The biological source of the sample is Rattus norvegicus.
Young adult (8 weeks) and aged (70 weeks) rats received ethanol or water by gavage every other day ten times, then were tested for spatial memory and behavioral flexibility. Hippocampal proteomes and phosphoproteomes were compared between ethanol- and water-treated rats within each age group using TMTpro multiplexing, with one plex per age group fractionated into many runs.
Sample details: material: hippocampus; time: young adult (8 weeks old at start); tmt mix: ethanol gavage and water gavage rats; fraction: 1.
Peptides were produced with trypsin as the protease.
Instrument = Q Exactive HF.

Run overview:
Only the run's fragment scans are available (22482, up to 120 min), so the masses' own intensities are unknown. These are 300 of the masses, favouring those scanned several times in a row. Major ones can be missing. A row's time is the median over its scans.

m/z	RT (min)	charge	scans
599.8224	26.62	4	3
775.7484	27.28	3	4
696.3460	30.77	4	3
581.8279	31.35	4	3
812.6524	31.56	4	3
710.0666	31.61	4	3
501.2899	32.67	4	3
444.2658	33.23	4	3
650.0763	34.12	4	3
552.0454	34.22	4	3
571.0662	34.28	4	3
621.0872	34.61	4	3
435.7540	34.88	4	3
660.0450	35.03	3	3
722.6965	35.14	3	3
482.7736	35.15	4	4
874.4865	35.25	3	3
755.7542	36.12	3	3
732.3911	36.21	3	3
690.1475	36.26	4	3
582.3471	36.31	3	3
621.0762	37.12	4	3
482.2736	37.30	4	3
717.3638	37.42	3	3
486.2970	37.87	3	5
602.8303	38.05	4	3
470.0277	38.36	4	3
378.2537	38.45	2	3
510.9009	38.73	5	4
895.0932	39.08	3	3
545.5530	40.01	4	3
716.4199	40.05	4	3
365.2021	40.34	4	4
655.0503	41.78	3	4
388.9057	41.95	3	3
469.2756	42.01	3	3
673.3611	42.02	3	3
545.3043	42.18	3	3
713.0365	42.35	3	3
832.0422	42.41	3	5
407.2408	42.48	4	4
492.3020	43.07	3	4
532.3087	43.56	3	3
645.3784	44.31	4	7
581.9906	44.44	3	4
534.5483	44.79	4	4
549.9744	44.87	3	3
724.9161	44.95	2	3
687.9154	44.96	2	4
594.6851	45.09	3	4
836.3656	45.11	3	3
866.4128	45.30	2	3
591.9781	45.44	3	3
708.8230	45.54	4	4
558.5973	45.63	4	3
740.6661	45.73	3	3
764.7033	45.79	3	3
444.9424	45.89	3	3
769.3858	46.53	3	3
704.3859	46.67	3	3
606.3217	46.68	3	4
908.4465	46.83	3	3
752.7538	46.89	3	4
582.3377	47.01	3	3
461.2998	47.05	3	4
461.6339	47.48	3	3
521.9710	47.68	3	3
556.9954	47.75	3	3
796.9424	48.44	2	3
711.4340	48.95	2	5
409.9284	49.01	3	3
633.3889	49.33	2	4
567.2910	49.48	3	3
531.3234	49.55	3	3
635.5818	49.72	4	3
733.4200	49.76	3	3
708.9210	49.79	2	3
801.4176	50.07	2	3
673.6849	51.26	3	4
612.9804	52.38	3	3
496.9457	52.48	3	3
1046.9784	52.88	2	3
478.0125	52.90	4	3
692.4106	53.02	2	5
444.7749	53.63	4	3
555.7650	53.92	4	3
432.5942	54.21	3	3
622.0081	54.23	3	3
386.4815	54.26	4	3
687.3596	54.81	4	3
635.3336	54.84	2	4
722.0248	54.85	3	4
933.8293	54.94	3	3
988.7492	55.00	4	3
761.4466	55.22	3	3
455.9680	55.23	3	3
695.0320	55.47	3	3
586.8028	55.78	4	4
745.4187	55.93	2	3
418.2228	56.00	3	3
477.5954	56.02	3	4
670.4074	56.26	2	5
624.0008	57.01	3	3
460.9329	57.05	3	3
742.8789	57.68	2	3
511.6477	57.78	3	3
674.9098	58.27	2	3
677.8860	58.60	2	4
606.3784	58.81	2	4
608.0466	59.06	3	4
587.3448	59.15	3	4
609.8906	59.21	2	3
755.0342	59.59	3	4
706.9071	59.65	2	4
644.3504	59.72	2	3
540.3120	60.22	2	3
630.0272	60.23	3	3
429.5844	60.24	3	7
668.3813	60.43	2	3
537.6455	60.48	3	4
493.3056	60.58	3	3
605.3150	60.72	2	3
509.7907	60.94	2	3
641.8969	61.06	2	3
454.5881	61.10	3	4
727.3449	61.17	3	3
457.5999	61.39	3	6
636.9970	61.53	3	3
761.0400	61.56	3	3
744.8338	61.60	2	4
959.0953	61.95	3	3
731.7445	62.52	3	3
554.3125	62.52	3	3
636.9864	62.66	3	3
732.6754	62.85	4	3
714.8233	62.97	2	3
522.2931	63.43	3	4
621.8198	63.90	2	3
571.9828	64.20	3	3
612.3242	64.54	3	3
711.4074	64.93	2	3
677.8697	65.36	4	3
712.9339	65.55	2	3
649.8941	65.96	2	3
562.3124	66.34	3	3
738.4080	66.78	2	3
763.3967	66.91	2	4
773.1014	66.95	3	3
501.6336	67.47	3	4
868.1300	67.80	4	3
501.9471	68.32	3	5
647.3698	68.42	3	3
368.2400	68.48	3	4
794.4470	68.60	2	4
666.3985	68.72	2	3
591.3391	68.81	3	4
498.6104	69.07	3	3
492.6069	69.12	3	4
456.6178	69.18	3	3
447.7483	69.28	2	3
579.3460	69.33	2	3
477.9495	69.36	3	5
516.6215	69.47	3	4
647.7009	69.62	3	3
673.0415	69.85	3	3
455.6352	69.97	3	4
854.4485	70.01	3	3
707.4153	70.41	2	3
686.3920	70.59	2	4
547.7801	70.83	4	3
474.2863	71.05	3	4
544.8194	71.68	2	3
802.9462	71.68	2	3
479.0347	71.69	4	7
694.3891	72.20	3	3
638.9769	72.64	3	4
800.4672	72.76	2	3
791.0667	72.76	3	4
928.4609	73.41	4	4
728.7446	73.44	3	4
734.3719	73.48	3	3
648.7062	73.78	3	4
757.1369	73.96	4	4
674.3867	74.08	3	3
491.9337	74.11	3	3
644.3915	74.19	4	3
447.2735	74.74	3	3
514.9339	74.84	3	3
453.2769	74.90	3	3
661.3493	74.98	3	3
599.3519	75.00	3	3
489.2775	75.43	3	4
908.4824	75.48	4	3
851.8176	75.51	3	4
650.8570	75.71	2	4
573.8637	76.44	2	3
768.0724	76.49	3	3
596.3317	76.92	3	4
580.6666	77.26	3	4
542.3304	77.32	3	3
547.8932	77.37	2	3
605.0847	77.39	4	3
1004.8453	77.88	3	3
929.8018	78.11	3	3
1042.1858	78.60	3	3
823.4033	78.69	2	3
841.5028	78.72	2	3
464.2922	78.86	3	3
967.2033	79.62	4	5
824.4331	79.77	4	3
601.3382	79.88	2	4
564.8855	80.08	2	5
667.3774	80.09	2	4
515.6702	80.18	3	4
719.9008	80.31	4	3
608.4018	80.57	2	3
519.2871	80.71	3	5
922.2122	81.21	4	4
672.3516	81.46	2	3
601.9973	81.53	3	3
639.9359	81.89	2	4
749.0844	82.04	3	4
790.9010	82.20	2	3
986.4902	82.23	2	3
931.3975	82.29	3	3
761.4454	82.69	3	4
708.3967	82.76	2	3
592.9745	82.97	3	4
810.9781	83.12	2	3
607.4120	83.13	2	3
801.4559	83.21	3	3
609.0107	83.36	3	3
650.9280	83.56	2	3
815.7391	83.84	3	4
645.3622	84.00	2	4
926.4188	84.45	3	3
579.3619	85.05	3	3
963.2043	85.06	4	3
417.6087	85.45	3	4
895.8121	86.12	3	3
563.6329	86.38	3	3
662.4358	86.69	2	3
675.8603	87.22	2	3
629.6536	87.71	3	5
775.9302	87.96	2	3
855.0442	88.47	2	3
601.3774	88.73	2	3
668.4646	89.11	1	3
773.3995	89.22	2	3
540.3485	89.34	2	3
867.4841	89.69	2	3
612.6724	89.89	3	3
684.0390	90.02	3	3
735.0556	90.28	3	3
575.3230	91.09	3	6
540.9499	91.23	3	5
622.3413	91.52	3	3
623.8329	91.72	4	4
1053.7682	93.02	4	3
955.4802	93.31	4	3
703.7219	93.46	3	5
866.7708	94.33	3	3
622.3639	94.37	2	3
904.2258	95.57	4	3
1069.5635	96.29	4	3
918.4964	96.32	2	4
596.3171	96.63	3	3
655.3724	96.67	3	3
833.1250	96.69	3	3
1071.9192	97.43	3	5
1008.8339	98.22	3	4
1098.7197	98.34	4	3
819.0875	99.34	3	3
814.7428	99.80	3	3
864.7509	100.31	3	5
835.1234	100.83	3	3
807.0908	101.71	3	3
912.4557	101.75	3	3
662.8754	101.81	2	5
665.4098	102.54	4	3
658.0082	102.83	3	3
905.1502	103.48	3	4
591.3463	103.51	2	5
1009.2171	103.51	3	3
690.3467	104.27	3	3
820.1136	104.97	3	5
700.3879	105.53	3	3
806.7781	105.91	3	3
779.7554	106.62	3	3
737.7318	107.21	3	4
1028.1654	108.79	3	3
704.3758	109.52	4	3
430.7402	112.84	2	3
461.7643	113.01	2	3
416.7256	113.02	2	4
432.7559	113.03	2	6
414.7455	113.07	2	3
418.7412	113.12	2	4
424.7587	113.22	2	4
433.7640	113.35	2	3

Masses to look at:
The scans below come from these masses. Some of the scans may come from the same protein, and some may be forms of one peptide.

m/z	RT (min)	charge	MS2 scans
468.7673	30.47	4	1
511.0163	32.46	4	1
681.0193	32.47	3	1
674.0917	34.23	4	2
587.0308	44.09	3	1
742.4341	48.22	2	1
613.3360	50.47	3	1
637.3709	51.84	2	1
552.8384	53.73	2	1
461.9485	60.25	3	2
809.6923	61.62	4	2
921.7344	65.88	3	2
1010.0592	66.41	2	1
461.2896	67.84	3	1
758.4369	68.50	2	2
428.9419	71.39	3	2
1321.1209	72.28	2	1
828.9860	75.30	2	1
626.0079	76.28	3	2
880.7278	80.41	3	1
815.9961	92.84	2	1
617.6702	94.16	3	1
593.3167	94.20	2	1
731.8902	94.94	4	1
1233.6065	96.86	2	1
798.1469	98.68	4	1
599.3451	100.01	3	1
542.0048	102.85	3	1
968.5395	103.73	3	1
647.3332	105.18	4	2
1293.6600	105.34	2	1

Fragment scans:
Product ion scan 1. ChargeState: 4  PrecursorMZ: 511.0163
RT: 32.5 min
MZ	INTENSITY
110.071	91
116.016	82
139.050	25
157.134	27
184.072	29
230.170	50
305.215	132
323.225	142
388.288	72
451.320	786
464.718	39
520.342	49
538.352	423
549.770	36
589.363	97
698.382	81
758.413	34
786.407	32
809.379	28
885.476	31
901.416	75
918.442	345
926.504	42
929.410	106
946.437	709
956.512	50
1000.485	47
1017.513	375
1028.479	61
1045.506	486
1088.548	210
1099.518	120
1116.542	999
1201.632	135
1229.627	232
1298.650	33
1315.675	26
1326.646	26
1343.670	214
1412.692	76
Fragment annotation: 110.071 immonium H, 305.215 whole tag, 451.320 y1, 464.718 b6-18^2+, 520.342 y2-18, 538.352 y2, 549.770 b8-18^2+, 698.382 y3, 809.379 b5, 918.442 a6, 946.437 b6, 1017.513 a7, 1045.506 b7, 1088.548 a8, 1116.542 b8, 1201.632 a9, 1229.627 b9, 1315.675 a10, 1326.646 b10-17, 1343.670 b10
Sequences that fit:
1. [TMTpro]-C[Carbamidomethyl]GETGHVAINC[Carbamidomethyl]SK[TMTpro] [99%]
Source protein: CCHC-type zinc finger nucleic acid binding protein (Cnbp, P62634)

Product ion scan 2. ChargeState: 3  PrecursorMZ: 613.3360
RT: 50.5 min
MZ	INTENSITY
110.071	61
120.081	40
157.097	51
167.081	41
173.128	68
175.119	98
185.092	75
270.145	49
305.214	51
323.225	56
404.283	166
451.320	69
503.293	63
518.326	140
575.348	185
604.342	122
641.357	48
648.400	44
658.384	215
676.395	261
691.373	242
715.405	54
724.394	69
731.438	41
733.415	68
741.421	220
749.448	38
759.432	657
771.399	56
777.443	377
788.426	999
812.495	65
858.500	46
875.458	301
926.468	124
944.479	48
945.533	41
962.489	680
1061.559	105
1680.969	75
Fragment annotation: 157.097 int. SP-28, 167.081 int. SP-18, 175.119 y1, 185.092 int. SP, 305.214 whole tag, 404.283 b1, 503.293 y4, 518.326 b2, 575.348 b3, 604.342 y5, 648.400 a4, 658.384 b4-18, 676.395 b4, 691.373 y6, 749.448 a5, 759.432 b5-18, 771.399 y7-17, 777.443 b5, 788.426 y7, 858.500 b6-18, 875.458 y8, 944.479 y9-18, 945.533 b7-18, 962.489 y9, 1061.559 y10
Sequences that fit:
1. [TMTpro]-VNGTTVSSPSTSLQR [99%]
Source protein: Dystrophin (Dmd, P11530)

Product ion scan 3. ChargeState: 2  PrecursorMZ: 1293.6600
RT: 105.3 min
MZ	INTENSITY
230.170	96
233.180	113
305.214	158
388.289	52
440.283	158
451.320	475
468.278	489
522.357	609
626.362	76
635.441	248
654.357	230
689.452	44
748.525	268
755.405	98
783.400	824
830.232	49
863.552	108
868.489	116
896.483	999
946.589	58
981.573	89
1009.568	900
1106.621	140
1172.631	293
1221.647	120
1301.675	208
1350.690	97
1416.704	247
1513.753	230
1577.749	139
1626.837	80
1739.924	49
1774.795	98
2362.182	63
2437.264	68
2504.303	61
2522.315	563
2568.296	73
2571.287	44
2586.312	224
Fragment annotation: 305.214 whole tag, 440.283 a1, 451.320 y1, 468.278 b1, 522.357 y2, 626.362 a2, 635.441 y3, 654.357 b2, 748.525 y4, 755.405 a3, 783.400 b3, 863.552 y5, 868.489 a4, 896.483 b4, 946.589 y6-64, 981.573 a5, 1009.568 b5, 1106.621 y7-64, 1172.631 b6, 1221.647 y8-64, 1301.675 b7, 1350.690 y9-64, 1416.704 b8, 1513.753 y10-64, 1577.749 y10, 1626.837 y11-64, 1739.924 y12-64, 1774.795 b11-64, 2586.312 precursor
Sequences that fit:
1. [TMTpro]-YWELIYEDC[Carbamidomethyl]M[Oxidation]DLIAK[TMTpro] [99%]
Source protein: Citrate synthase, mitochondrial (Cs, Q8VHF5)

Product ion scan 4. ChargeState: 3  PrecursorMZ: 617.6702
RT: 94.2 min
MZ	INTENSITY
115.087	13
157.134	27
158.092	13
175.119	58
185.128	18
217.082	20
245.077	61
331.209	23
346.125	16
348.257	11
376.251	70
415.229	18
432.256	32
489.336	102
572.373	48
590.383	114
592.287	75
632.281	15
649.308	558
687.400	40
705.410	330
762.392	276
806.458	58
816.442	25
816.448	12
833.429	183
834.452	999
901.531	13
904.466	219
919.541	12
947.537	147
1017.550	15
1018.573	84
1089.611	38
Fragment annotation: 157.134 int. LA-28, 158.092 y1-17, 175.119 y1, 185.128 int. LA, 217.082 int. TD, 245.077 int. DE, 331.209 y3, 346.125 int. TDE, 348.257 a1, 376.251 b1, 415.229 y4-17, 432.256 y4, 489.336 b2, 572.373 b3-18, 590.383 b3, 592.287 y5, 632.281 y6-17, 649.308 y6, 687.400 b4-18, 705.410 b4, 762.392 y7, 806.458 a5, 816.442 b5-18, 833.429 y8, 834.452 b5, 904.466 y9, 919.541 a6, 947.537 b6, 1017.550 y10, 1018.573 b7, 1089.611 b8
Sequences that fit:
1. [TMTpro]-ALTDELAALGC[Carbamidomethyl]TGVR [99%]
Source protein: Estradiol 17-beta-dehydrogenase 11 (Hsd17b11, Q6AYS8)

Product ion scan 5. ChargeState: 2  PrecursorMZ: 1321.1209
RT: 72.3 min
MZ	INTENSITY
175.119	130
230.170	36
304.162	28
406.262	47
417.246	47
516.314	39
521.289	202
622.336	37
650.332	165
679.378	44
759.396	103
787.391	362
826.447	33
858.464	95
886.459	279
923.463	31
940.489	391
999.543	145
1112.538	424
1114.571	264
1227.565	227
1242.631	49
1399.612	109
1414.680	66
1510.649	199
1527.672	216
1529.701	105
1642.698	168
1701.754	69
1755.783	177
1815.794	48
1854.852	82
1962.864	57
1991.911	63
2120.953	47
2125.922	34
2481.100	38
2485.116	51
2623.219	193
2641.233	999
Fragment annotation: 175.119 y1, 304.162 y2, 406.262 b1, 417.246 y3, 516.314 y4, 521.289 b2, 622.336 a3, 650.332 b3, 679.378 y5, 759.396 a4, 787.391 b4, 826.447 y6, 858.464 a5, 886.459 b5, 923.463 y7-17, 940.489 y7, 999.543 b6, 1112.538 y9, 1114.571 b7, 1227.565 y10, 1242.631 b8, 1399.612 y12, 1414.680 b10, 1510.649 y13-17, 1527.672 y13, 1529.701 b11, 1642.698 y14, 1701.754 b13, 1755.783 y15, 1815.794 b14, 1854.852 y16, 1962.864 b15, 1991.911 y17, 2120.953 y18, 2125.922 b16, 2641.233 precursor
Sequences that fit:
1. [TMTpro]-TDEHVIDQGDDGDNFYVIER [99%]
Source protein: cAMP-dependent protein kinase type II-alpha regulatory subunit (Prkar2a, P12368)

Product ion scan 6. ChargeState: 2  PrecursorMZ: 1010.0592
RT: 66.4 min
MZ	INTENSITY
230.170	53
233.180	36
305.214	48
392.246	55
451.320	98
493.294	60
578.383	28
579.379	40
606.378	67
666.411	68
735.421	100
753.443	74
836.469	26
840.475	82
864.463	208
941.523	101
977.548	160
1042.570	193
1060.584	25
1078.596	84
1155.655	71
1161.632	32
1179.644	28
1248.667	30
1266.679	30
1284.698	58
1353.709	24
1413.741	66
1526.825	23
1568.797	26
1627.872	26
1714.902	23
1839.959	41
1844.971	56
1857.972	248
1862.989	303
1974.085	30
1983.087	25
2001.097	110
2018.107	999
Fragment annotation: 305.214 whole tag, 392.246 b1, 451.320 y1, 493.294 b2, 578.383 a3, 579.379 y2, 606.378 b3, 666.411 y3, 735.421 b4, 753.443 y4, 836.469 a5, 840.475 y5, 864.463 b5, 941.523 y6, 977.548 b6, 1042.570 y7, 1060.584 b7-18, 1078.596 b7, 1155.655 y8, 1161.632 b8-18, 1179.644 b8, 1248.667 b9-18, 1266.679 b9, 1284.698 y9, 1353.709 b10, 1413.741 y10, 1526.825 y11, 1568.797 b12, 1627.872 y12
Sequences that fit:
1. [TMTpro]-STIEEITTSSSQK[TMTpro] [99%]
Source protein: Alpha-internexin (Ina, P23565)

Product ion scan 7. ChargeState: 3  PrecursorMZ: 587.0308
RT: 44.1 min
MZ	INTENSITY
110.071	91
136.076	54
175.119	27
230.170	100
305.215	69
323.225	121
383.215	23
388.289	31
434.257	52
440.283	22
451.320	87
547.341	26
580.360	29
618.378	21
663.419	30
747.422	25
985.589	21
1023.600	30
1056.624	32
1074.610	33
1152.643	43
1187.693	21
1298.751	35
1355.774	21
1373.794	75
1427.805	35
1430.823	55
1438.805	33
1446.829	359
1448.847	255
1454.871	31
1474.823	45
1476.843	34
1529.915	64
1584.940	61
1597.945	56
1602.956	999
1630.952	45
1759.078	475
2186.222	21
Fragment annotation: 305.215 whole tag, 434.257 b1, 451.320 y1, 547.341 b2, 580.360 y2, 618.378 b3, 663.419 y6^2+, 747.422 b4, 1759.078 precursor
Sequences that fit:
1. [TMTpro]-ELAEK[TMTpro]EK[TMTpro] [90%]

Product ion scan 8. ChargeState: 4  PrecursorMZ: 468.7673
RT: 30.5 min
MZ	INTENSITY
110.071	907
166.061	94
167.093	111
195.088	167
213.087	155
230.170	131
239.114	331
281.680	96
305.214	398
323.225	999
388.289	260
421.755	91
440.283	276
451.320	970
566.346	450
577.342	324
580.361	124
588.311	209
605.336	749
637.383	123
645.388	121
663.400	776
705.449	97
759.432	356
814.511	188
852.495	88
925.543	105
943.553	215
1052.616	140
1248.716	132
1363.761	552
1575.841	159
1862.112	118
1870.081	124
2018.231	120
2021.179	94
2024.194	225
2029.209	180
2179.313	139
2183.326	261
Fragment annotation: 110.071 immonium H, 305.214 whole tag, 451.320 y1, 566.346 y2, 605.336 b8^2+, 645.388 y3-18, 663.400 y3, 925.543 b6-18, 943.553 b6
Sequences that fit:
1. [TMTpro]-THLSLSHEPDK[TMTpro] [90%]
Source protein: Monofunctional C1-tetrahydrofolate synthase, mitochondrial (Mthfd1l, B2GUZ3)

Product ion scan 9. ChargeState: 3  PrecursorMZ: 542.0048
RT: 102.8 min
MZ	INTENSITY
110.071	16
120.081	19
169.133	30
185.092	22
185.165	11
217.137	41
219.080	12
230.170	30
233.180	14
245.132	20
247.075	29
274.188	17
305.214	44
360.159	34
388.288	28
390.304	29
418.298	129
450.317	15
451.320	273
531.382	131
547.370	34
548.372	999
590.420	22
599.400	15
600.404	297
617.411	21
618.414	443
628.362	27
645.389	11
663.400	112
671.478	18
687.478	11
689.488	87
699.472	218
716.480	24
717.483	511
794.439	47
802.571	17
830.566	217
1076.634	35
Fragment annotation: 217.137 int. LM-28, 219.080 int. MD-28, 245.132 int. LM, 247.075 int. MD, 305.214 whole tag, 360.159 int. LMD, 390.304 a1, 418.298 b1, 451.320 y1, 531.382 b2, 548.372 y2, 590.420 a3, 600.404 b3-18, 618.414 b3, 645.389 y3-18, 663.400 y3, 689.488 a4, 699.472 b4-18, 717.483 b4, 794.439 y4, 802.571 a5, 830.566 b5, 1076.634 b7
Sequences that fit:
1. [TMTpro]-LLSVLMDPK[TMTpro] [99%]
Source protein: Rho GTPase-activating protein 26 (Arhgap26, A0A8I6APL5)

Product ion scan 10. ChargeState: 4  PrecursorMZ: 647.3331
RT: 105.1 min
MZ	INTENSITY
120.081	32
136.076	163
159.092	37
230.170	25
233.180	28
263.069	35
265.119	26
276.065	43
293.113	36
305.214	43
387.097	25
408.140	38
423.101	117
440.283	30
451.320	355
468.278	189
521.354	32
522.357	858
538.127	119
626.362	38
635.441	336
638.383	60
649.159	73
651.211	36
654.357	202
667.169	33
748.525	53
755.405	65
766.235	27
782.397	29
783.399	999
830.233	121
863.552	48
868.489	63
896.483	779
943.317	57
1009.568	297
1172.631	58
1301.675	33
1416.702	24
Same neutral mass as scan 3, at another charge and at about the same time. Shared peaks include that scan's b6, b7, b8, y1, y2, y3, y4 and y5.
Fragment annotation: 136.076 immonium Y, 159.092 immonium W, 263.069 int. M[Oxidation]D, 265.119 int. YE-28, 276.065 int. DC[Carbamidomethyl], 293.113 int. YE, 305.214 whole tag, 408.140 int. YED, 423.101 int. DC[Carbamidomethyl]M[Oxidation], 440.283 a1, 451.320 y1, 468.278 b1, 522.357 y2, 538.127 int. DC[Carbamidomethyl]M[Oxidation]D, 626.362 a2, 635.441 y3, 654.357 b2, 748.525 y4, 755.405 a3, 783.399 b3, 863.552 y5, 868.489 a4, 896.483 b4, 1009.568 b5, 1172.631 b6, 1301.675 b7, 1416.702 b8
Sequences that fit:
1. [TMTpro]-YWELIYEDC[Carbamidomethyl]M[Oxidation]DLIAK[TMTpro] [99%]
Source protein: Citrate synthase, mitochondrial (Cs, Q8VHF5)

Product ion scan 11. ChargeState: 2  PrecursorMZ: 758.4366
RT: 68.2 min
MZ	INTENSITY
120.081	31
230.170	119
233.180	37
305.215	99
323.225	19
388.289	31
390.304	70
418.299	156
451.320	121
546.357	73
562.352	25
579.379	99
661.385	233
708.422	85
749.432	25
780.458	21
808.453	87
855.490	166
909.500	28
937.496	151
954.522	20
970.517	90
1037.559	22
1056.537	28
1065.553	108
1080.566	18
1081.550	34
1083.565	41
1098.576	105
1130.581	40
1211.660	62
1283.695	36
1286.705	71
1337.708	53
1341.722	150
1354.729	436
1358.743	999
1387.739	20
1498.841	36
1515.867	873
Fragment annotation: 120.081 immonium F, 305.215 whole tag, 390.304 a1, 418.299 b1, 451.320 y1, 546.357 b2, 562.352 y2-17, 579.379 y2, 661.385 b3, 708.422 y3, 749.432 precursor-18^2+, 780.458 a4, 808.453 b4, 855.490 y4, 909.500 a5, 937.496 b5, 970.517 y5, 1037.559 a6, 1065.553 b6, 1080.566 y6-18, 1081.550 y6-17, 1098.576 y6, 1515.867 precursor
Sequences that fit:
1. [TMTpro]-LQDFEQK[TMTpro] [99%]
Source protein: Ezrin (Ezr, P31977)

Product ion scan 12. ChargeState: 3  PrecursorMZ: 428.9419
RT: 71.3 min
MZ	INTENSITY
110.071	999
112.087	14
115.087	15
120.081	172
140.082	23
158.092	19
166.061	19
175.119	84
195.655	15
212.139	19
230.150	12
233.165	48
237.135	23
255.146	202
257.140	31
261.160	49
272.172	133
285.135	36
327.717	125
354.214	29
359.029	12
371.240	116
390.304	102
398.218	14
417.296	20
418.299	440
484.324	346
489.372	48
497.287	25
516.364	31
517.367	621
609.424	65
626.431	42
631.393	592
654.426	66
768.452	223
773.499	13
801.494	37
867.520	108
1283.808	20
Fragment annotation: 110.071 immonium H, 112.087 immonium R-17, 120.081 immonium F, 158.092 y1-17, 175.119 y1, 233.165 int. FI-28, 237.135 int. VH, 255.146 y2-17, 257.140 int. HF-28, 261.160 int. FI, 272.172 y2, 285.135 int. HF, 327.717 b3^2+, 354.214 y3-17, 371.240 y3, 390.304 a1, 398.218 int. HFI, 418.299 b1, 484.324 y4, 489.372 a2, 497.287 int. VHFI, 517.367 b2, 626.431 a3, 631.393 y5, 654.426 b3, 768.452 y6, 773.499 a4, 801.494 b4, 867.520 y7
Sequences that fit:
1. [TMTpro]-IVHFIVPR [99%]
Source protein: Myotubularin related protein 6 (Mtmr6, A0A8I6AFC4)

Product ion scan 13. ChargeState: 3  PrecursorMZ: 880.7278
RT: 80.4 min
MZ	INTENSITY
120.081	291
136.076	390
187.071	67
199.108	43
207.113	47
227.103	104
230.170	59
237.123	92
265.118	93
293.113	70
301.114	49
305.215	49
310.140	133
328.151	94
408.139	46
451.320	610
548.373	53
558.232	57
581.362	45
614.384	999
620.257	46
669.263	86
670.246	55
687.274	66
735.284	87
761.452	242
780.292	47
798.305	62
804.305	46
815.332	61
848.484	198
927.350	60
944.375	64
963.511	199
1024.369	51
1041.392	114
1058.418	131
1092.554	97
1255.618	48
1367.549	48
Fragment annotation: 120.081 immonium F, 136.076 immonium Y, 187.071 int. GE, 199.108 int. PE-28, 227.103 int. PE, 237.123 int. TY-28, 265.118 int. TY, 293.113 int. YE, 301.114 int. GEN, 305.215 whole tag, 310.140 int. PET-18, 328.151 int. PET, 408.139 int. YED, 451.320 y1, 558.232 int. ENWQ, 614.384 y2, 620.257 int. PETYE, 669.263 b6-18, 670.246 b6-17, 687.274 b6, 735.284 int. PETYED, 761.452 y3, 798.305 b7-17, 815.332 b7, 848.484 y4, 927.350 b8-17, 944.375 b8, 963.511 y5, 1041.392 b9-17, 1058.418 b9, 1092.554 y6, 1255.618 y7, 1367.549 b12-18
Sequences that fit:
1. EAGENWQENPETYEDSFYK[TMTpro] [99%]
Source protein: Voltage-dependent calcium channel subunit alpha-2/delta-1 (Cacna2d1, P54290)

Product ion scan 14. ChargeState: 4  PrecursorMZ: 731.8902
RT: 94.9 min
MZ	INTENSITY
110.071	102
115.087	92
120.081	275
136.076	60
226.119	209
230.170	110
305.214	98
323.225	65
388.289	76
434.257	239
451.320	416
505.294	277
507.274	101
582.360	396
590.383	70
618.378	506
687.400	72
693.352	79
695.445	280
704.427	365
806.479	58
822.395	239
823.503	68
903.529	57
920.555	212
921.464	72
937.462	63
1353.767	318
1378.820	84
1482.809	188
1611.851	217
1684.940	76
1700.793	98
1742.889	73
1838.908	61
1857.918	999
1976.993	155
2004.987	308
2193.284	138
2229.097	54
Fragment annotation: 120.081 immonium F, 226.119 int. PQ, 305.214 whole tag, 451.320 y1, 507.274 b2, 582.360 y2, 693.352 b3, 695.445 y3, 806.479 y4-17, 822.395 b4, 823.503 y4, 903.529 y5-17, 920.555 y5, 921.464 b5, 1353.767 b6, 1482.809 b7, 1611.851 b8, 1742.889 b9, 1857.918 b10, 1976.993 a11, 2004.987 b11
Sequences that fit:
1. [TMTpro]-SDWEVK[TMTpro]EEMDFPQLMK[TMTpro] [99%]
Source protein: Eukaryotic translation initiation factor 3 subunit D (Eif3d, Q6AYK8)

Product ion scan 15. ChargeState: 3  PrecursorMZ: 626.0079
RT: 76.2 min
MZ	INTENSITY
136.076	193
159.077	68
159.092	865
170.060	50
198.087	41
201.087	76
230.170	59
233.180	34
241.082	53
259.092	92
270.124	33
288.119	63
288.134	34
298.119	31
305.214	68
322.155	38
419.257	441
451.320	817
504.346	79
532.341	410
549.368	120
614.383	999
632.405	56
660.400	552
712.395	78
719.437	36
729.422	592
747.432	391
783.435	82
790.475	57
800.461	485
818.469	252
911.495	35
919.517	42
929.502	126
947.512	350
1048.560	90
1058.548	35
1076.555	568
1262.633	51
Fragment annotation: 136.076 immonium Y, 159.077 int. SA, 159.092 immonium W, 201.087 int. AE, 241.082 int. EE-18, 259.092 int. EE, 288.119 int. SAE, 305.214 whole tag, 419.257 b1, 451.320 y1, 504.346 a2, 532.341 b2, 614.383 y2, 632.405 a3, 660.400 b3, 719.437 a4, 729.422 b4-18, 747.432 b4, 783.435 y3-17, 790.475 a5, 800.461 y3, 818.469 b5, 911.495 y4-18, 919.517 a6, 929.502 y4, 947.512 b6, 1048.560 a7, 1058.548 y5, 1076.555 b7, 1262.633 b8
Sequences that fit:
1. [TMTpro]-NLQSAEEWYK[TMTpro] [99%]
Source protein: Alpha-internexin (Ina, P23565)

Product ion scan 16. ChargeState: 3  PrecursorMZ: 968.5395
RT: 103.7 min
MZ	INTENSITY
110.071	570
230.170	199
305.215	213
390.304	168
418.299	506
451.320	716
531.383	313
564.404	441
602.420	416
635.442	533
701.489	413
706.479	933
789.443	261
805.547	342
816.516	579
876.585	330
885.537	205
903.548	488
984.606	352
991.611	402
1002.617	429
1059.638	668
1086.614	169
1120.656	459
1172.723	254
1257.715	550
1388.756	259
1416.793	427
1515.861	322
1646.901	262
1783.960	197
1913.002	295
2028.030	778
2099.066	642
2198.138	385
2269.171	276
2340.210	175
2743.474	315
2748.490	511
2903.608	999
Fragment annotation: 110.071 immonium H, 305.215 whole tag, 390.304 a1, 418.299 b1, 451.320 y1, 531.383 b2, 564.404 y2, 602.420 b3, 635.442 y3, 701.489 b4, 706.479 y4, 805.547 y5, 816.516 b5, 876.585 y6, 885.537 b6-18, 903.548 b6, 984.606 b7-18, 991.611 y7, 1002.617 b7, 1059.638 b8, 1120.656 y8, 1172.723 b9, 1257.715 y9, 1388.756 y10, 1416.793 b11, 1515.861 b12, 1646.901 b13, 1783.960 b14, 1913.002 b15, 2028.030 b16, 2099.066 b17, 2198.138 b18, 2269.171 b19, 2340.210 b20, 2903.608 precursor
Sequences that fit:
1. [TMTpro]-ILAVN[Deamidated]SVGLEDVMHEDAVAALK[TMTpro] [99%]
Source protein: Disks large homolog 4 (Dlg4, P31016)

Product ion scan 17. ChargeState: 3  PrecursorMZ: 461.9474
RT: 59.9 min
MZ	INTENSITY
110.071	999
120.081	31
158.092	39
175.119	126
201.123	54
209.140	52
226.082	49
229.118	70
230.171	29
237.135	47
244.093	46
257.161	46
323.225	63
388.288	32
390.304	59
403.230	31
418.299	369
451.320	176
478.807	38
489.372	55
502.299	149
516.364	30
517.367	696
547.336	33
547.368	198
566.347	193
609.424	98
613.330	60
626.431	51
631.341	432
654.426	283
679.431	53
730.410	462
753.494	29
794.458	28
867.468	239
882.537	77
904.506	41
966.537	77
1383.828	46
Fragment annotation: 110.071 immonium H, 158.092 y1-17, 175.119 y1, 201.123 int. VE-28, 209.140 int. VH-28, 229.118 int. VE, 237.135 int. VH, 257.161 y2-17, 390.304 a1, 403.230 y3, 418.299 b1, 489.372 a2, 502.299 y4, 517.367 b2, 613.330 y5-18, 626.431 a3, 631.341 y5, 654.426 b3, 730.410 y6, 753.494 b4, 867.468 y7, 882.537 b5, 966.537 y8, 1383.828 precursor
Sequences that fit:
1. [TMTpro]-LVHVEVEVR [99%]
Source protein: Protocadherin-8 (Pcdh8, D3ZE55)

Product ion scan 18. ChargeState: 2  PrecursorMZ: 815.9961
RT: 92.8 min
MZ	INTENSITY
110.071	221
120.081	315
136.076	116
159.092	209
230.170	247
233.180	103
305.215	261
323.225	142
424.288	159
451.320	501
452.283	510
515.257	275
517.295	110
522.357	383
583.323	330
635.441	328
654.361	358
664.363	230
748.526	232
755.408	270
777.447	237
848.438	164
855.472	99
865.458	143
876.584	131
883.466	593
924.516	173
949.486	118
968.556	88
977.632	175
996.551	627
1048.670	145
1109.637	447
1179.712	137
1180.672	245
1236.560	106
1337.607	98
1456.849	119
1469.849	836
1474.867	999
Fragment annotation: 120.081 immonium F, 305.215 whole tag, 424.288 a1, 451.320 y1, 452.283 b1, 522.357 y2, 583.323 b2, 635.441 y3, 654.361 b3, 748.526 y4, 755.408 b4, 855.472 a5, 865.458 b5-18, 876.584 y5, 883.466 b5, 968.556 a6, 977.632 y6, 996.551 b6, 1048.670 y7, 1109.637 b7, 1179.712 y8, 1180.672 b8
Sequences that fit:
1. [TMTpro]-FMATQLLAK[TMTpro] [99%]
Source protein: F-actin monooxygenase (Mical3, A0A8I6A4K7)

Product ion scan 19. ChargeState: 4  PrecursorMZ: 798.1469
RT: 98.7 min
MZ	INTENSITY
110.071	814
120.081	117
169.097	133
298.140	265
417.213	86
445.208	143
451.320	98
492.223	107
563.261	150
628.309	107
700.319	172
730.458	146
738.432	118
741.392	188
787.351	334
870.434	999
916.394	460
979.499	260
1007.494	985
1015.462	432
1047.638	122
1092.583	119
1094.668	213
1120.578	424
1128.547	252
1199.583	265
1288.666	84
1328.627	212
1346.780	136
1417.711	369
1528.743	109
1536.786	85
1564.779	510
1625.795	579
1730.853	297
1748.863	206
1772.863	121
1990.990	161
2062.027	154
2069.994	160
Fragment annotation: 110.071 immonium H, 120.081 immonium F, 169.097 int. PA, 298.140 int. PAE, 445.208 int. PAEF, 492.223 y4, 563.261 y5, 628.309 b2, 700.319 y6, 741.392 b3, 787.351 y7, 870.434 b4, 916.394 y8, 979.499 a5, 1007.494 b5, 1015.462 y9, 1092.583 a6, 1120.578 b6, 1128.547 y10, 1199.583 y11, 1288.666 b8, 1328.627 y12, 1417.711 b9, 1528.743 y14, 1536.786 a10, 1564.779 b10, 1625.795 y15, 1730.853 b12-18, 1748.863 b12, 1772.863 y16, 1990.990 b14, 2062.027 b15, 2069.994 y19
Sequences that fit:
1. [TMTpro]-YC[Carbamidomethyl]LEHLPAEFPSLEALVESHAGMER [99%]
Source protein: SH2 domain containing 5 (Sh2d5, A0A096MJD8)

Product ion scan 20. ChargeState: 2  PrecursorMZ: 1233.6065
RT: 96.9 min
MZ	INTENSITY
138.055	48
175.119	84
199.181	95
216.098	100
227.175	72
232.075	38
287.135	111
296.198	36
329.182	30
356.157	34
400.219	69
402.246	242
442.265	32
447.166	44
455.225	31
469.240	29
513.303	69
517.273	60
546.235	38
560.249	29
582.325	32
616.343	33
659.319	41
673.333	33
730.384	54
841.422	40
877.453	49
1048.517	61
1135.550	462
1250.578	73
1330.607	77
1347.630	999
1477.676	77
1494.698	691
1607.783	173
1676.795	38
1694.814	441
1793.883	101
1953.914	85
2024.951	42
Fragment annotation: 175.119 y1, 199.181 a2, 216.098 int. SQ, 227.175 b2, 232.075 int. AC[Carbamidomethyl], 287.135 int. SQA, 296.198 b3-18, 329.182 int. ISQ, 400.219 int. ISQA, 402.246 y3, 442.265 b4, 447.166 int. SQAC[Carbamidomethyl], 513.303 b5, 517.273 y4, 616.343 y5, 673.333 b6, 730.384 y6, 841.422 b8-18, 877.453 y7, 1048.517 y9, 1135.550 y10, 1250.578 y11, 1330.607 y12-17, 1347.630 y12, 1477.676 y13-17, 1494.698 y13, 1607.783 y14, 1676.795 y15-18, 1694.814 y15, 1793.883 y16, 1953.914 y17, 2024.951 y18
Sequences that fit:
1. LISQAC[Carbamidomethyl]VSIFPDSGNFNVDNIR [99%]
Source protein: T-complex protein 1 subunit theta (Cct8, D4ACB8)

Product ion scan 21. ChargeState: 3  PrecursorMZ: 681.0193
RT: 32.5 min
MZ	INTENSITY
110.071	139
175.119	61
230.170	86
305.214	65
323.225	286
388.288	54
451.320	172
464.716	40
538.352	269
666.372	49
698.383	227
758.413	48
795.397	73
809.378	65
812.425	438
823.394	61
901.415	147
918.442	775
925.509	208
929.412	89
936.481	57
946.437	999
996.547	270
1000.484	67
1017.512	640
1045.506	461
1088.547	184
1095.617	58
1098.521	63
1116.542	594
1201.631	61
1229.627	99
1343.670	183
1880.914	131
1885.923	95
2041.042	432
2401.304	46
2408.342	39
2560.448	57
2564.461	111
Same neutral mass as scan 1, in a different charge state and at about the same time. Shared peaks include scan 1's b6, b7, b8, b9, b10, y1, y2 and y3.
Fragment annotation: 110.071 immonium H, 305.214 whole tag, 451.320 y1, 464.716 b6-18^2+, 538.352 y2, 698.383 y3, 795.397 y4-17, 809.378 b5, 812.425 y4, 918.442 a6, 925.509 y5, 946.437 b6, 996.547 y6, 1017.512 a7, 1045.506 b7, 1088.547 a8, 1095.617 y7, 1116.542 b8, 1201.631 a9, 1229.627 b9, 1343.670 b10, 2041.042 precursor
Sequences that fit:
1. [TMTpro]-C[Carbamidomethyl]GETGHVAINC[Carbamidomethyl]SK[TMTpro] [99%]
Source protein: CCHC-type zinc finger nucleic acid binding protein (Cnbp, P62634)

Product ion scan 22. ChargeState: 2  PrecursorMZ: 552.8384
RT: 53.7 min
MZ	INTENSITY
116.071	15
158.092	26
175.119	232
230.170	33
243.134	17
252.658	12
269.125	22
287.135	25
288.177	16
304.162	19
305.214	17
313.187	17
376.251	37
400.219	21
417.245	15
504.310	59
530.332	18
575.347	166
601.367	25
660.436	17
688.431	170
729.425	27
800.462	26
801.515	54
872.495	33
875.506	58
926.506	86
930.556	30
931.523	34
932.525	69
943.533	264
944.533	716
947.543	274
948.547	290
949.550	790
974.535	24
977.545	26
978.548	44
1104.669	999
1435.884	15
Fragment annotation: 158.092 y1-17, 175.119 y1, 287.135 y2-17, 304.162 y2, 305.214 whole tag, 376.251 b1, 400.219 y3-17, 417.245 y3, 504.310 b2, 530.332 y4, 575.347 b3, 601.367 y5, 660.436 a4, 688.431 b4, 729.425 y6, 801.515 b5, 930.556 b6, 1104.669 precursor
Sequences that fit:
1. [TMTpro]-AQALLER [99%]
Source protein: Alpha-internexin (Ina, P23565)

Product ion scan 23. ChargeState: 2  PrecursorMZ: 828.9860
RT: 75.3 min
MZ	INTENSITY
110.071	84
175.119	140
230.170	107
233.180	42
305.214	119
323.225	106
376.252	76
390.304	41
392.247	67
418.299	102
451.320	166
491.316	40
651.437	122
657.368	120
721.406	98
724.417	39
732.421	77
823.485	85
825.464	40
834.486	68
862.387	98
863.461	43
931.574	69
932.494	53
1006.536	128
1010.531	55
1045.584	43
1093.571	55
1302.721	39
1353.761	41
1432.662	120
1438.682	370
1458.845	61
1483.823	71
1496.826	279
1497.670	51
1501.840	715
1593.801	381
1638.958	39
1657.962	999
Fragment annotation: 305.214 whole tag, 392.247 b1, 451.320 y1, 491.316 b2, 651.437 y3, 721.406 b4, 823.485 y5, 834.486 b5, 1006.536 b7, 1093.571 b8
Sequences that fit:
1. [TMTpro]-SVTELGDSLK[TMTpro] [99%]
Source protein: Dystrophin (Dmd, P11530)

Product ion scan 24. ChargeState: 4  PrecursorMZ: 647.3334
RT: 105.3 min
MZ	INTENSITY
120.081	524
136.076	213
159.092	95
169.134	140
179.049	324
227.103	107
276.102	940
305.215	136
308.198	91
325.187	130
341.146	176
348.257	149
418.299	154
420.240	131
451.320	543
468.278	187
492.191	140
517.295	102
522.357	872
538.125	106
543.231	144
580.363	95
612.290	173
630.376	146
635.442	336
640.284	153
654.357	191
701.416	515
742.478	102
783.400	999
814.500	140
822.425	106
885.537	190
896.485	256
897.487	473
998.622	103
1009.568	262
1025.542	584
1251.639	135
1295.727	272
Same neutral mass as scan 3, in a different charge state and at about the same time. The peaks in common include that scan's b1, b2, b3, b4, b5, y1, y2 and y3.
Fragment annotation: 136.076 immonium Y, 159.092 immonium W, 305.215 whole tag, 451.320 y1, 468.278 b1, 522.357 y2, 538.125 int. DC[Carbamidomethyl]M[Oxidation]D, 635.442 y3, 654.357 b2, 783.400 b3, 896.485 b4, 1009.568 b5
Sequences that fit:
1. [TMTpro]-YWELIYEDC[Carbamidomethyl]M[Oxidation]DLIAK[TMTpro] [99%]
Source protein: Citrate synthase, mitochondrial (Cs, Q8VHF5)

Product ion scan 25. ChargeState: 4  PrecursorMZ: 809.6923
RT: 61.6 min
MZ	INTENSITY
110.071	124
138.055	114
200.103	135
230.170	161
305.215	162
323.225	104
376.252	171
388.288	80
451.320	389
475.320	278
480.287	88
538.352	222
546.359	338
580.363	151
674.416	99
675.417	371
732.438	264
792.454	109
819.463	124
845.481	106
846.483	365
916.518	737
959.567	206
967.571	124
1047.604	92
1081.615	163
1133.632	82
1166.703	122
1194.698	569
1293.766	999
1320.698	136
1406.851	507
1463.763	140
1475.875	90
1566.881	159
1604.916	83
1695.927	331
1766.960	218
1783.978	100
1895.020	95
Fragment annotation: nothing assigned
Sequences that fit: unidentified

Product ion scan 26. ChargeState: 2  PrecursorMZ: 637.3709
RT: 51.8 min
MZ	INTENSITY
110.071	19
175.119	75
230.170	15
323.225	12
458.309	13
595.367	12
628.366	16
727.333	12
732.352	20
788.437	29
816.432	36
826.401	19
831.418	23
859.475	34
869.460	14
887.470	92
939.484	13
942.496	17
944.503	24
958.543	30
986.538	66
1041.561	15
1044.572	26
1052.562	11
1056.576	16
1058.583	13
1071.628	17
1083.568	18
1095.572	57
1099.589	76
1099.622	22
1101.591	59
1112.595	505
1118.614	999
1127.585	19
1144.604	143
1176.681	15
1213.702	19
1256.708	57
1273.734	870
Fragment annotation: 110.071 immonium H, 175.119 y1, 458.309 y4, 595.367 y5, 628.366 precursor-18^2+, 788.437 a5, 816.432 b5, 859.475 a6, 869.460 b6-18, 887.470 b6, 958.543 a7, 986.538 b7, 1071.628 a8, 1099.622 b8, 1273.734 precursor
Sequences that fit:
1. [TMTpro]-PGYGHAVLR [85%]
Source protein: Citrate synthase, mitochondrial (Cs, Q8VHF5)

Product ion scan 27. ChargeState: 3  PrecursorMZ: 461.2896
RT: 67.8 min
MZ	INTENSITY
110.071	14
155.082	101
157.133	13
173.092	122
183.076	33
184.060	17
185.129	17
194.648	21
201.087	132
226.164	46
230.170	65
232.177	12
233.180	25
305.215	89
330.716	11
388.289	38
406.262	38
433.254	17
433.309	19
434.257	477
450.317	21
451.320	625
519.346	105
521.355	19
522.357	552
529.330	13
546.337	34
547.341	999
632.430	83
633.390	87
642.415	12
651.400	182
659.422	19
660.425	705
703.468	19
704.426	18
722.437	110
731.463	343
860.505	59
Fragment annotation: 157.133 int. IA-28, 173.092 int. AE-28, 183.076 int. AE-18, 185.129 int. IA, 201.087 int. AE, 226.164 y1^2+, 305.215 whole tag, 406.262 a1, 433.309 y1-18, 434.257 b1, 451.320 y1, 519.346 a2, 522.357 y2, 529.330 b2-18, 547.341 b2, 632.430 a3, 633.390 y3-18, 642.415 b3-18, 651.400 y3, 660.425 b3, 703.468 a4, 704.426 y4-18, 722.437 y4, 731.463 b4, 860.505 b5
Sequences that fit:
1. [TMTpro]-ELIAEAK[TMTpro] [45%]
2. [TMTpro]-ELLAEAK[TMTpro] [45%]
I/L variants: identical fragment masses.
Source protein: Dystrophin (Dmd, P11530) (or a close relative)

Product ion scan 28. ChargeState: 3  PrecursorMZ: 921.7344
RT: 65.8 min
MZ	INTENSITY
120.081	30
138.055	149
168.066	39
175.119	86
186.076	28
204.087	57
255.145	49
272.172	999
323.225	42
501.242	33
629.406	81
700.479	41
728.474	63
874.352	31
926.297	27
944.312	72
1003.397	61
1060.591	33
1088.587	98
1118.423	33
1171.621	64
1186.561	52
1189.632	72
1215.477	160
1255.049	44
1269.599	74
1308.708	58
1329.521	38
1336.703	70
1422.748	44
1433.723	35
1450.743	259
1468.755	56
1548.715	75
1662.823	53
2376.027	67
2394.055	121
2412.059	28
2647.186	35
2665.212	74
Fragment annotation: 120.081 immonium F, 175.119 y1, 255.145 y2-17, 272.172 y2, 501.242 y4, 629.406 b3-98, 728.474 b4-98, 874.352 y7, 1003.397 y8, 1088.587 b7-98, 1118.423 y9, 1186.561 b7, 1189.632 b8-98, 1215.477 y10, 1269.599 b8-18, 1329.521 y11, 1336.703 b9-98, 1450.743 b10-98, 1548.715 b10, 1662.823 b12-98, 2394.055 b18-98
Sequences that fit:
1. [TMTpro]-RVS[Phospho]VC[Carbamidomethyl]AETFNPDEEEDNDPR [99%]
Source protein: cAMP-dependent protein kinase type II-alpha regulatory subunit (Prkar2a, P12368)

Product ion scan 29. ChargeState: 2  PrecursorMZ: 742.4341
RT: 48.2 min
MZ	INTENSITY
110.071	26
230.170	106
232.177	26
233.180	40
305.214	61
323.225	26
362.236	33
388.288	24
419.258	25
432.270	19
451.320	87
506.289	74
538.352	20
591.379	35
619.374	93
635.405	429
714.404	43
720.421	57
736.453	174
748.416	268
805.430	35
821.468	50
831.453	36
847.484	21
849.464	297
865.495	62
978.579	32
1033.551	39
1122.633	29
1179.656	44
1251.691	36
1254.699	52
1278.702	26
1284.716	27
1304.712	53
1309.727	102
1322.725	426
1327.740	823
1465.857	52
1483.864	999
Fragment annotation: 305.214 whole tag, 362.236 b1, 419.258 b2, 451.320 y1, 506.289 b3, 538.352 y2, 591.379 a4, 619.374 b4, 635.405 y3, 720.421 a5, 736.453 y4, 748.416 b5, 821.468 a6, 831.453 b6-18, 847.484 y5-18, 849.464 b6, 865.495 y5, 978.579 y6, 1033.551 b8, 1122.633 y8, 1483.864 precursor
Sequences that fit:
1. [TMTpro]-GGSLETPSK[TMTpro] [99%]
Source protein: Immunoglobulin-like domain containing receptor 2 (Ildr2, D3ZGJ1)

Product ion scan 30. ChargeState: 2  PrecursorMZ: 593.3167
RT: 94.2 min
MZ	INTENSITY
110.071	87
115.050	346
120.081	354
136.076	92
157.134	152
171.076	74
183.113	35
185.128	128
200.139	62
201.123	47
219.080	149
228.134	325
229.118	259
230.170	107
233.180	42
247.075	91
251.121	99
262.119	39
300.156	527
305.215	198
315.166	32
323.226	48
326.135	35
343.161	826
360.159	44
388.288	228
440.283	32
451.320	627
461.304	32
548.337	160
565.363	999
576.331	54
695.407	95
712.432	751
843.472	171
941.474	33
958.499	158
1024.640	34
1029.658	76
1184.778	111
Fragment annotation: 120.081 immonium F, 201.123 a2, 229.118 b2, 262.119 int. NF, 305.215 whole tag, 315.166 a3, 326.135 b3-17, 343.161 b3, 451.320 y1, 695.407 y3-17, 712.432 y3, 843.472 y4
Sequences that fit:
1. LDNMNFK[TMTpro] [70%]
2. LDNMFNK[TMTpro] [20%]
The peaks leave doubt about the order of one residue pair.
Source protein: Dystrophin (Dmd, P11530), if the peptide is right

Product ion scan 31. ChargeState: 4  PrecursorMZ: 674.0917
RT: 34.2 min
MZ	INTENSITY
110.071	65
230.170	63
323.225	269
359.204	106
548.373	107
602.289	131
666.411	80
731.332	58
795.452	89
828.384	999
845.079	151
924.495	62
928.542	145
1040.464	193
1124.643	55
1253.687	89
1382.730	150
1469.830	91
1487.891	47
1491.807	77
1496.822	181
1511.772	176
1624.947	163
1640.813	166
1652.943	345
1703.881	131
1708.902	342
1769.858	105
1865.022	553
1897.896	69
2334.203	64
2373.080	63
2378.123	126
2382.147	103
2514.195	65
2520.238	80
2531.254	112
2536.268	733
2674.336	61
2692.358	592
Fragment annotation: 666.411 y4, 795.452 y5, 924.495 y6, 1124.643 b4, 1253.687 b5, 1382.730 b6, 1511.772 b7, 1640.813 b8, 1769.858 b9
Sequences that fit:
1. [TMTpro]-K[TMTpro]EEEEEEEEEEGASK[TMTpro] [90%]
Source protein: Alpha-internexin (Ina, P23565)

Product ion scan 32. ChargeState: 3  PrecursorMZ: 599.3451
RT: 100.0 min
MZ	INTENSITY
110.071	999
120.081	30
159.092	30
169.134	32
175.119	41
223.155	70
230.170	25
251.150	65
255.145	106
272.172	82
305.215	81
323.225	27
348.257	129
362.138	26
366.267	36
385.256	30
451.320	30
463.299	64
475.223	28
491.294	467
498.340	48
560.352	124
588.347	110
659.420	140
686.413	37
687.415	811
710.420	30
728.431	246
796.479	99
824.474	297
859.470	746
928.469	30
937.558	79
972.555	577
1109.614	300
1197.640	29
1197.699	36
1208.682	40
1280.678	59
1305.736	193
Fragment annotation: 110.071 immonium H, 159.092 immonium W, 175.119 y1, 223.155 int. HL-28, 251.150 int. HL, 255.145 y2-17, 272.172 y2, 305.215 whole tag, 362.138 int. MET, 385.256 y3, 463.299 a1, 475.223 int. LMET, 491.294 b1, 498.340 y4, 560.352 a2, 588.347 b2, 659.420 a3, 687.415 b3, 710.420 y6-18, 728.431 y6, 796.479 a4, 824.474 b4, 859.470 y7, 937.558 b5, 972.555 y8, 1109.614 y9, 1197.640 b7, 1208.682 y10, 1280.678 b8-18, 1305.736 y11
Sequences that fit:
1. [TMTpro]-WPVHLMETLLPR [99%]
Source protein: Glycogen phosphorylase, muscle form (Pygm, P09812)

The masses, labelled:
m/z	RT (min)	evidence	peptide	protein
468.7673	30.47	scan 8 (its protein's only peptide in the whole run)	[TMTpro]-THLSLSHEPDK[TMTpro]	Mthfd1l (rests on one peptide)
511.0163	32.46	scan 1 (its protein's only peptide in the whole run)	[TMTpro]-C[Carbamidomethyl]GETGHVAINC[Carbamidomethyl]SK[TMTpro]	Cnbp (rests on one peptide)
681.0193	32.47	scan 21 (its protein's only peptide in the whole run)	[TMTpro]-C[Carbamidomethyl]GETGHVAINC[Carbamidomethyl]SK[TMTpro]	Cnbp (rests on one peptide)
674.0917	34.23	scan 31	[TMTpro]-K[TMTpro]EEEEEEEEEEGASK[TMTpro]	Ina
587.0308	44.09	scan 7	[TMTpro]-ELAEK[TMTpro]EK[TMTpro]	-
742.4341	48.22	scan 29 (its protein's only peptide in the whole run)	[TMTpro]-GGSLETPSK[TMTpro]	Ildr2 (rests on one peptide)
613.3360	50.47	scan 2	[TMTpro]-VNGTTVSSPSTSLQR	Dmd
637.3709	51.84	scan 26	[TMTpro]-PGYGHAVLR	Cs
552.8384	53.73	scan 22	[TMTpro]-AQALLER	Ina
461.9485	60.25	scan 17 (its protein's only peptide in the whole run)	[TMTpro]-LVHVEVEVR	Pcdh8 (rests on one peptide)
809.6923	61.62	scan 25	unknown	-
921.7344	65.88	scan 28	[TMTpro]-RVS[Phospho]VC[Carbamidomethyl]AETFNPDEEEDNDPR	Prkar2a
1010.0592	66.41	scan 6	[TMTpro]-STIEEITTSSSQK[TMTpro]	Ina
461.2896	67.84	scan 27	[TMTpro]-ELIAEAK[TMTpro] (I or L uncertain)	Dmd (or a close relative)
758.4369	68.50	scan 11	[TMTpro]-LQDFEQK[TMTpro]	Ezr
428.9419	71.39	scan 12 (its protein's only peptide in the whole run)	[TMTpro]-IVHFIVPR	Mtmr6 (rests on one peptide)
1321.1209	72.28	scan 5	[TMTpro]-TDEHVIDQGDDGDNFYVIER	Prkar2a
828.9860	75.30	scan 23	[TMTpro]-SVTELGDSLK[TMTpro]	Dmd
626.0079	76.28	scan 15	[TMTpro]-NLQSAEEWYK[TMTpro]	Ina
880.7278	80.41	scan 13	EAGENWQENPETYEDSFYK[TMTpro]	Cacna2d1
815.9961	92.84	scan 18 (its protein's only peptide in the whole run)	[TMTpro]-FMATQLLAK[TMTpro]	Mical3 (rests on one peptide)
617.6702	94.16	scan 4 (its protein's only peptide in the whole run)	[TMTpro]-ALTDELAALGC[Carbamidomethyl]TGVR	Hsd17b11 (rests on one peptide)
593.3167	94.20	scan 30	LDNMNFK[TMTpro] (uncertain)	Dmd, if the peptide is right
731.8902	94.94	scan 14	[TMTpro]-SDWEVK[TMTpro]EEMDFPQLMK[TMTpro]	Eif3d
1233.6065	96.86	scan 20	LISQAC[Carbamidomethyl]VSIFPDSGNFNVDNIR	Cct8
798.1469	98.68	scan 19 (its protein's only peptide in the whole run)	[TMTpro]-YC[Carbamidomethyl]LEHLPAEFPSLEALVESHAGMER	Sh2d5 (rests on one peptide)
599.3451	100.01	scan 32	[TMTpro]-WPVHLMETLLPR	Pygm
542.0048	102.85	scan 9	[TMTpro]-LLSVLMDPK[TMTpro]	Arhgap26
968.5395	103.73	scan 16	[TMTpro]-ILAVN[Deamidated]SVGLEDVMHEDAVAALK[TMTpro]	Dlg4
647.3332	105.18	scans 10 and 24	[TMTpro]-YWELIYEDC[Carbamidomethyl]M[Oxidation]DLIAK[TMTpro]	Cs
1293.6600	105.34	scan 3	[TMTpro]-YWELIYEDC[Carbamidomethyl]M[Oxidation]DLIAK[TMTpro]	Cs

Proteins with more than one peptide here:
- Scans 2, 23 and 27: 3 peptides of Dystrophin (Dmd, P11530). These scans cover residues 1631-1640, 3549-3555 and 3598-3612 of its 3677 residues. 1 of the peptides could also come from a close relative. Scan 30 may belong here too.
- Scans 3, 10, 24 and 26: 2 peptides of Citrate synthase, mitochondrial (Cs, Q8VHF5). These scans cover residues 194-208 and 343-351 of its 466 residues.
- Scans 5 and 28: 2 peptides of cAMP-dependent protein kinase type II-alpha regulatory subunit (Prkar2a, P12368). These scans cover residues 95-114 and 159-178 of its 401 residues.
- Scans 6, 15, 22 and 31: 4 peptides of Alpha-internexin (Ina, P23565). These scans cover residues 162-168, 279-288, 448-462 and 492-504 of its 505 residues.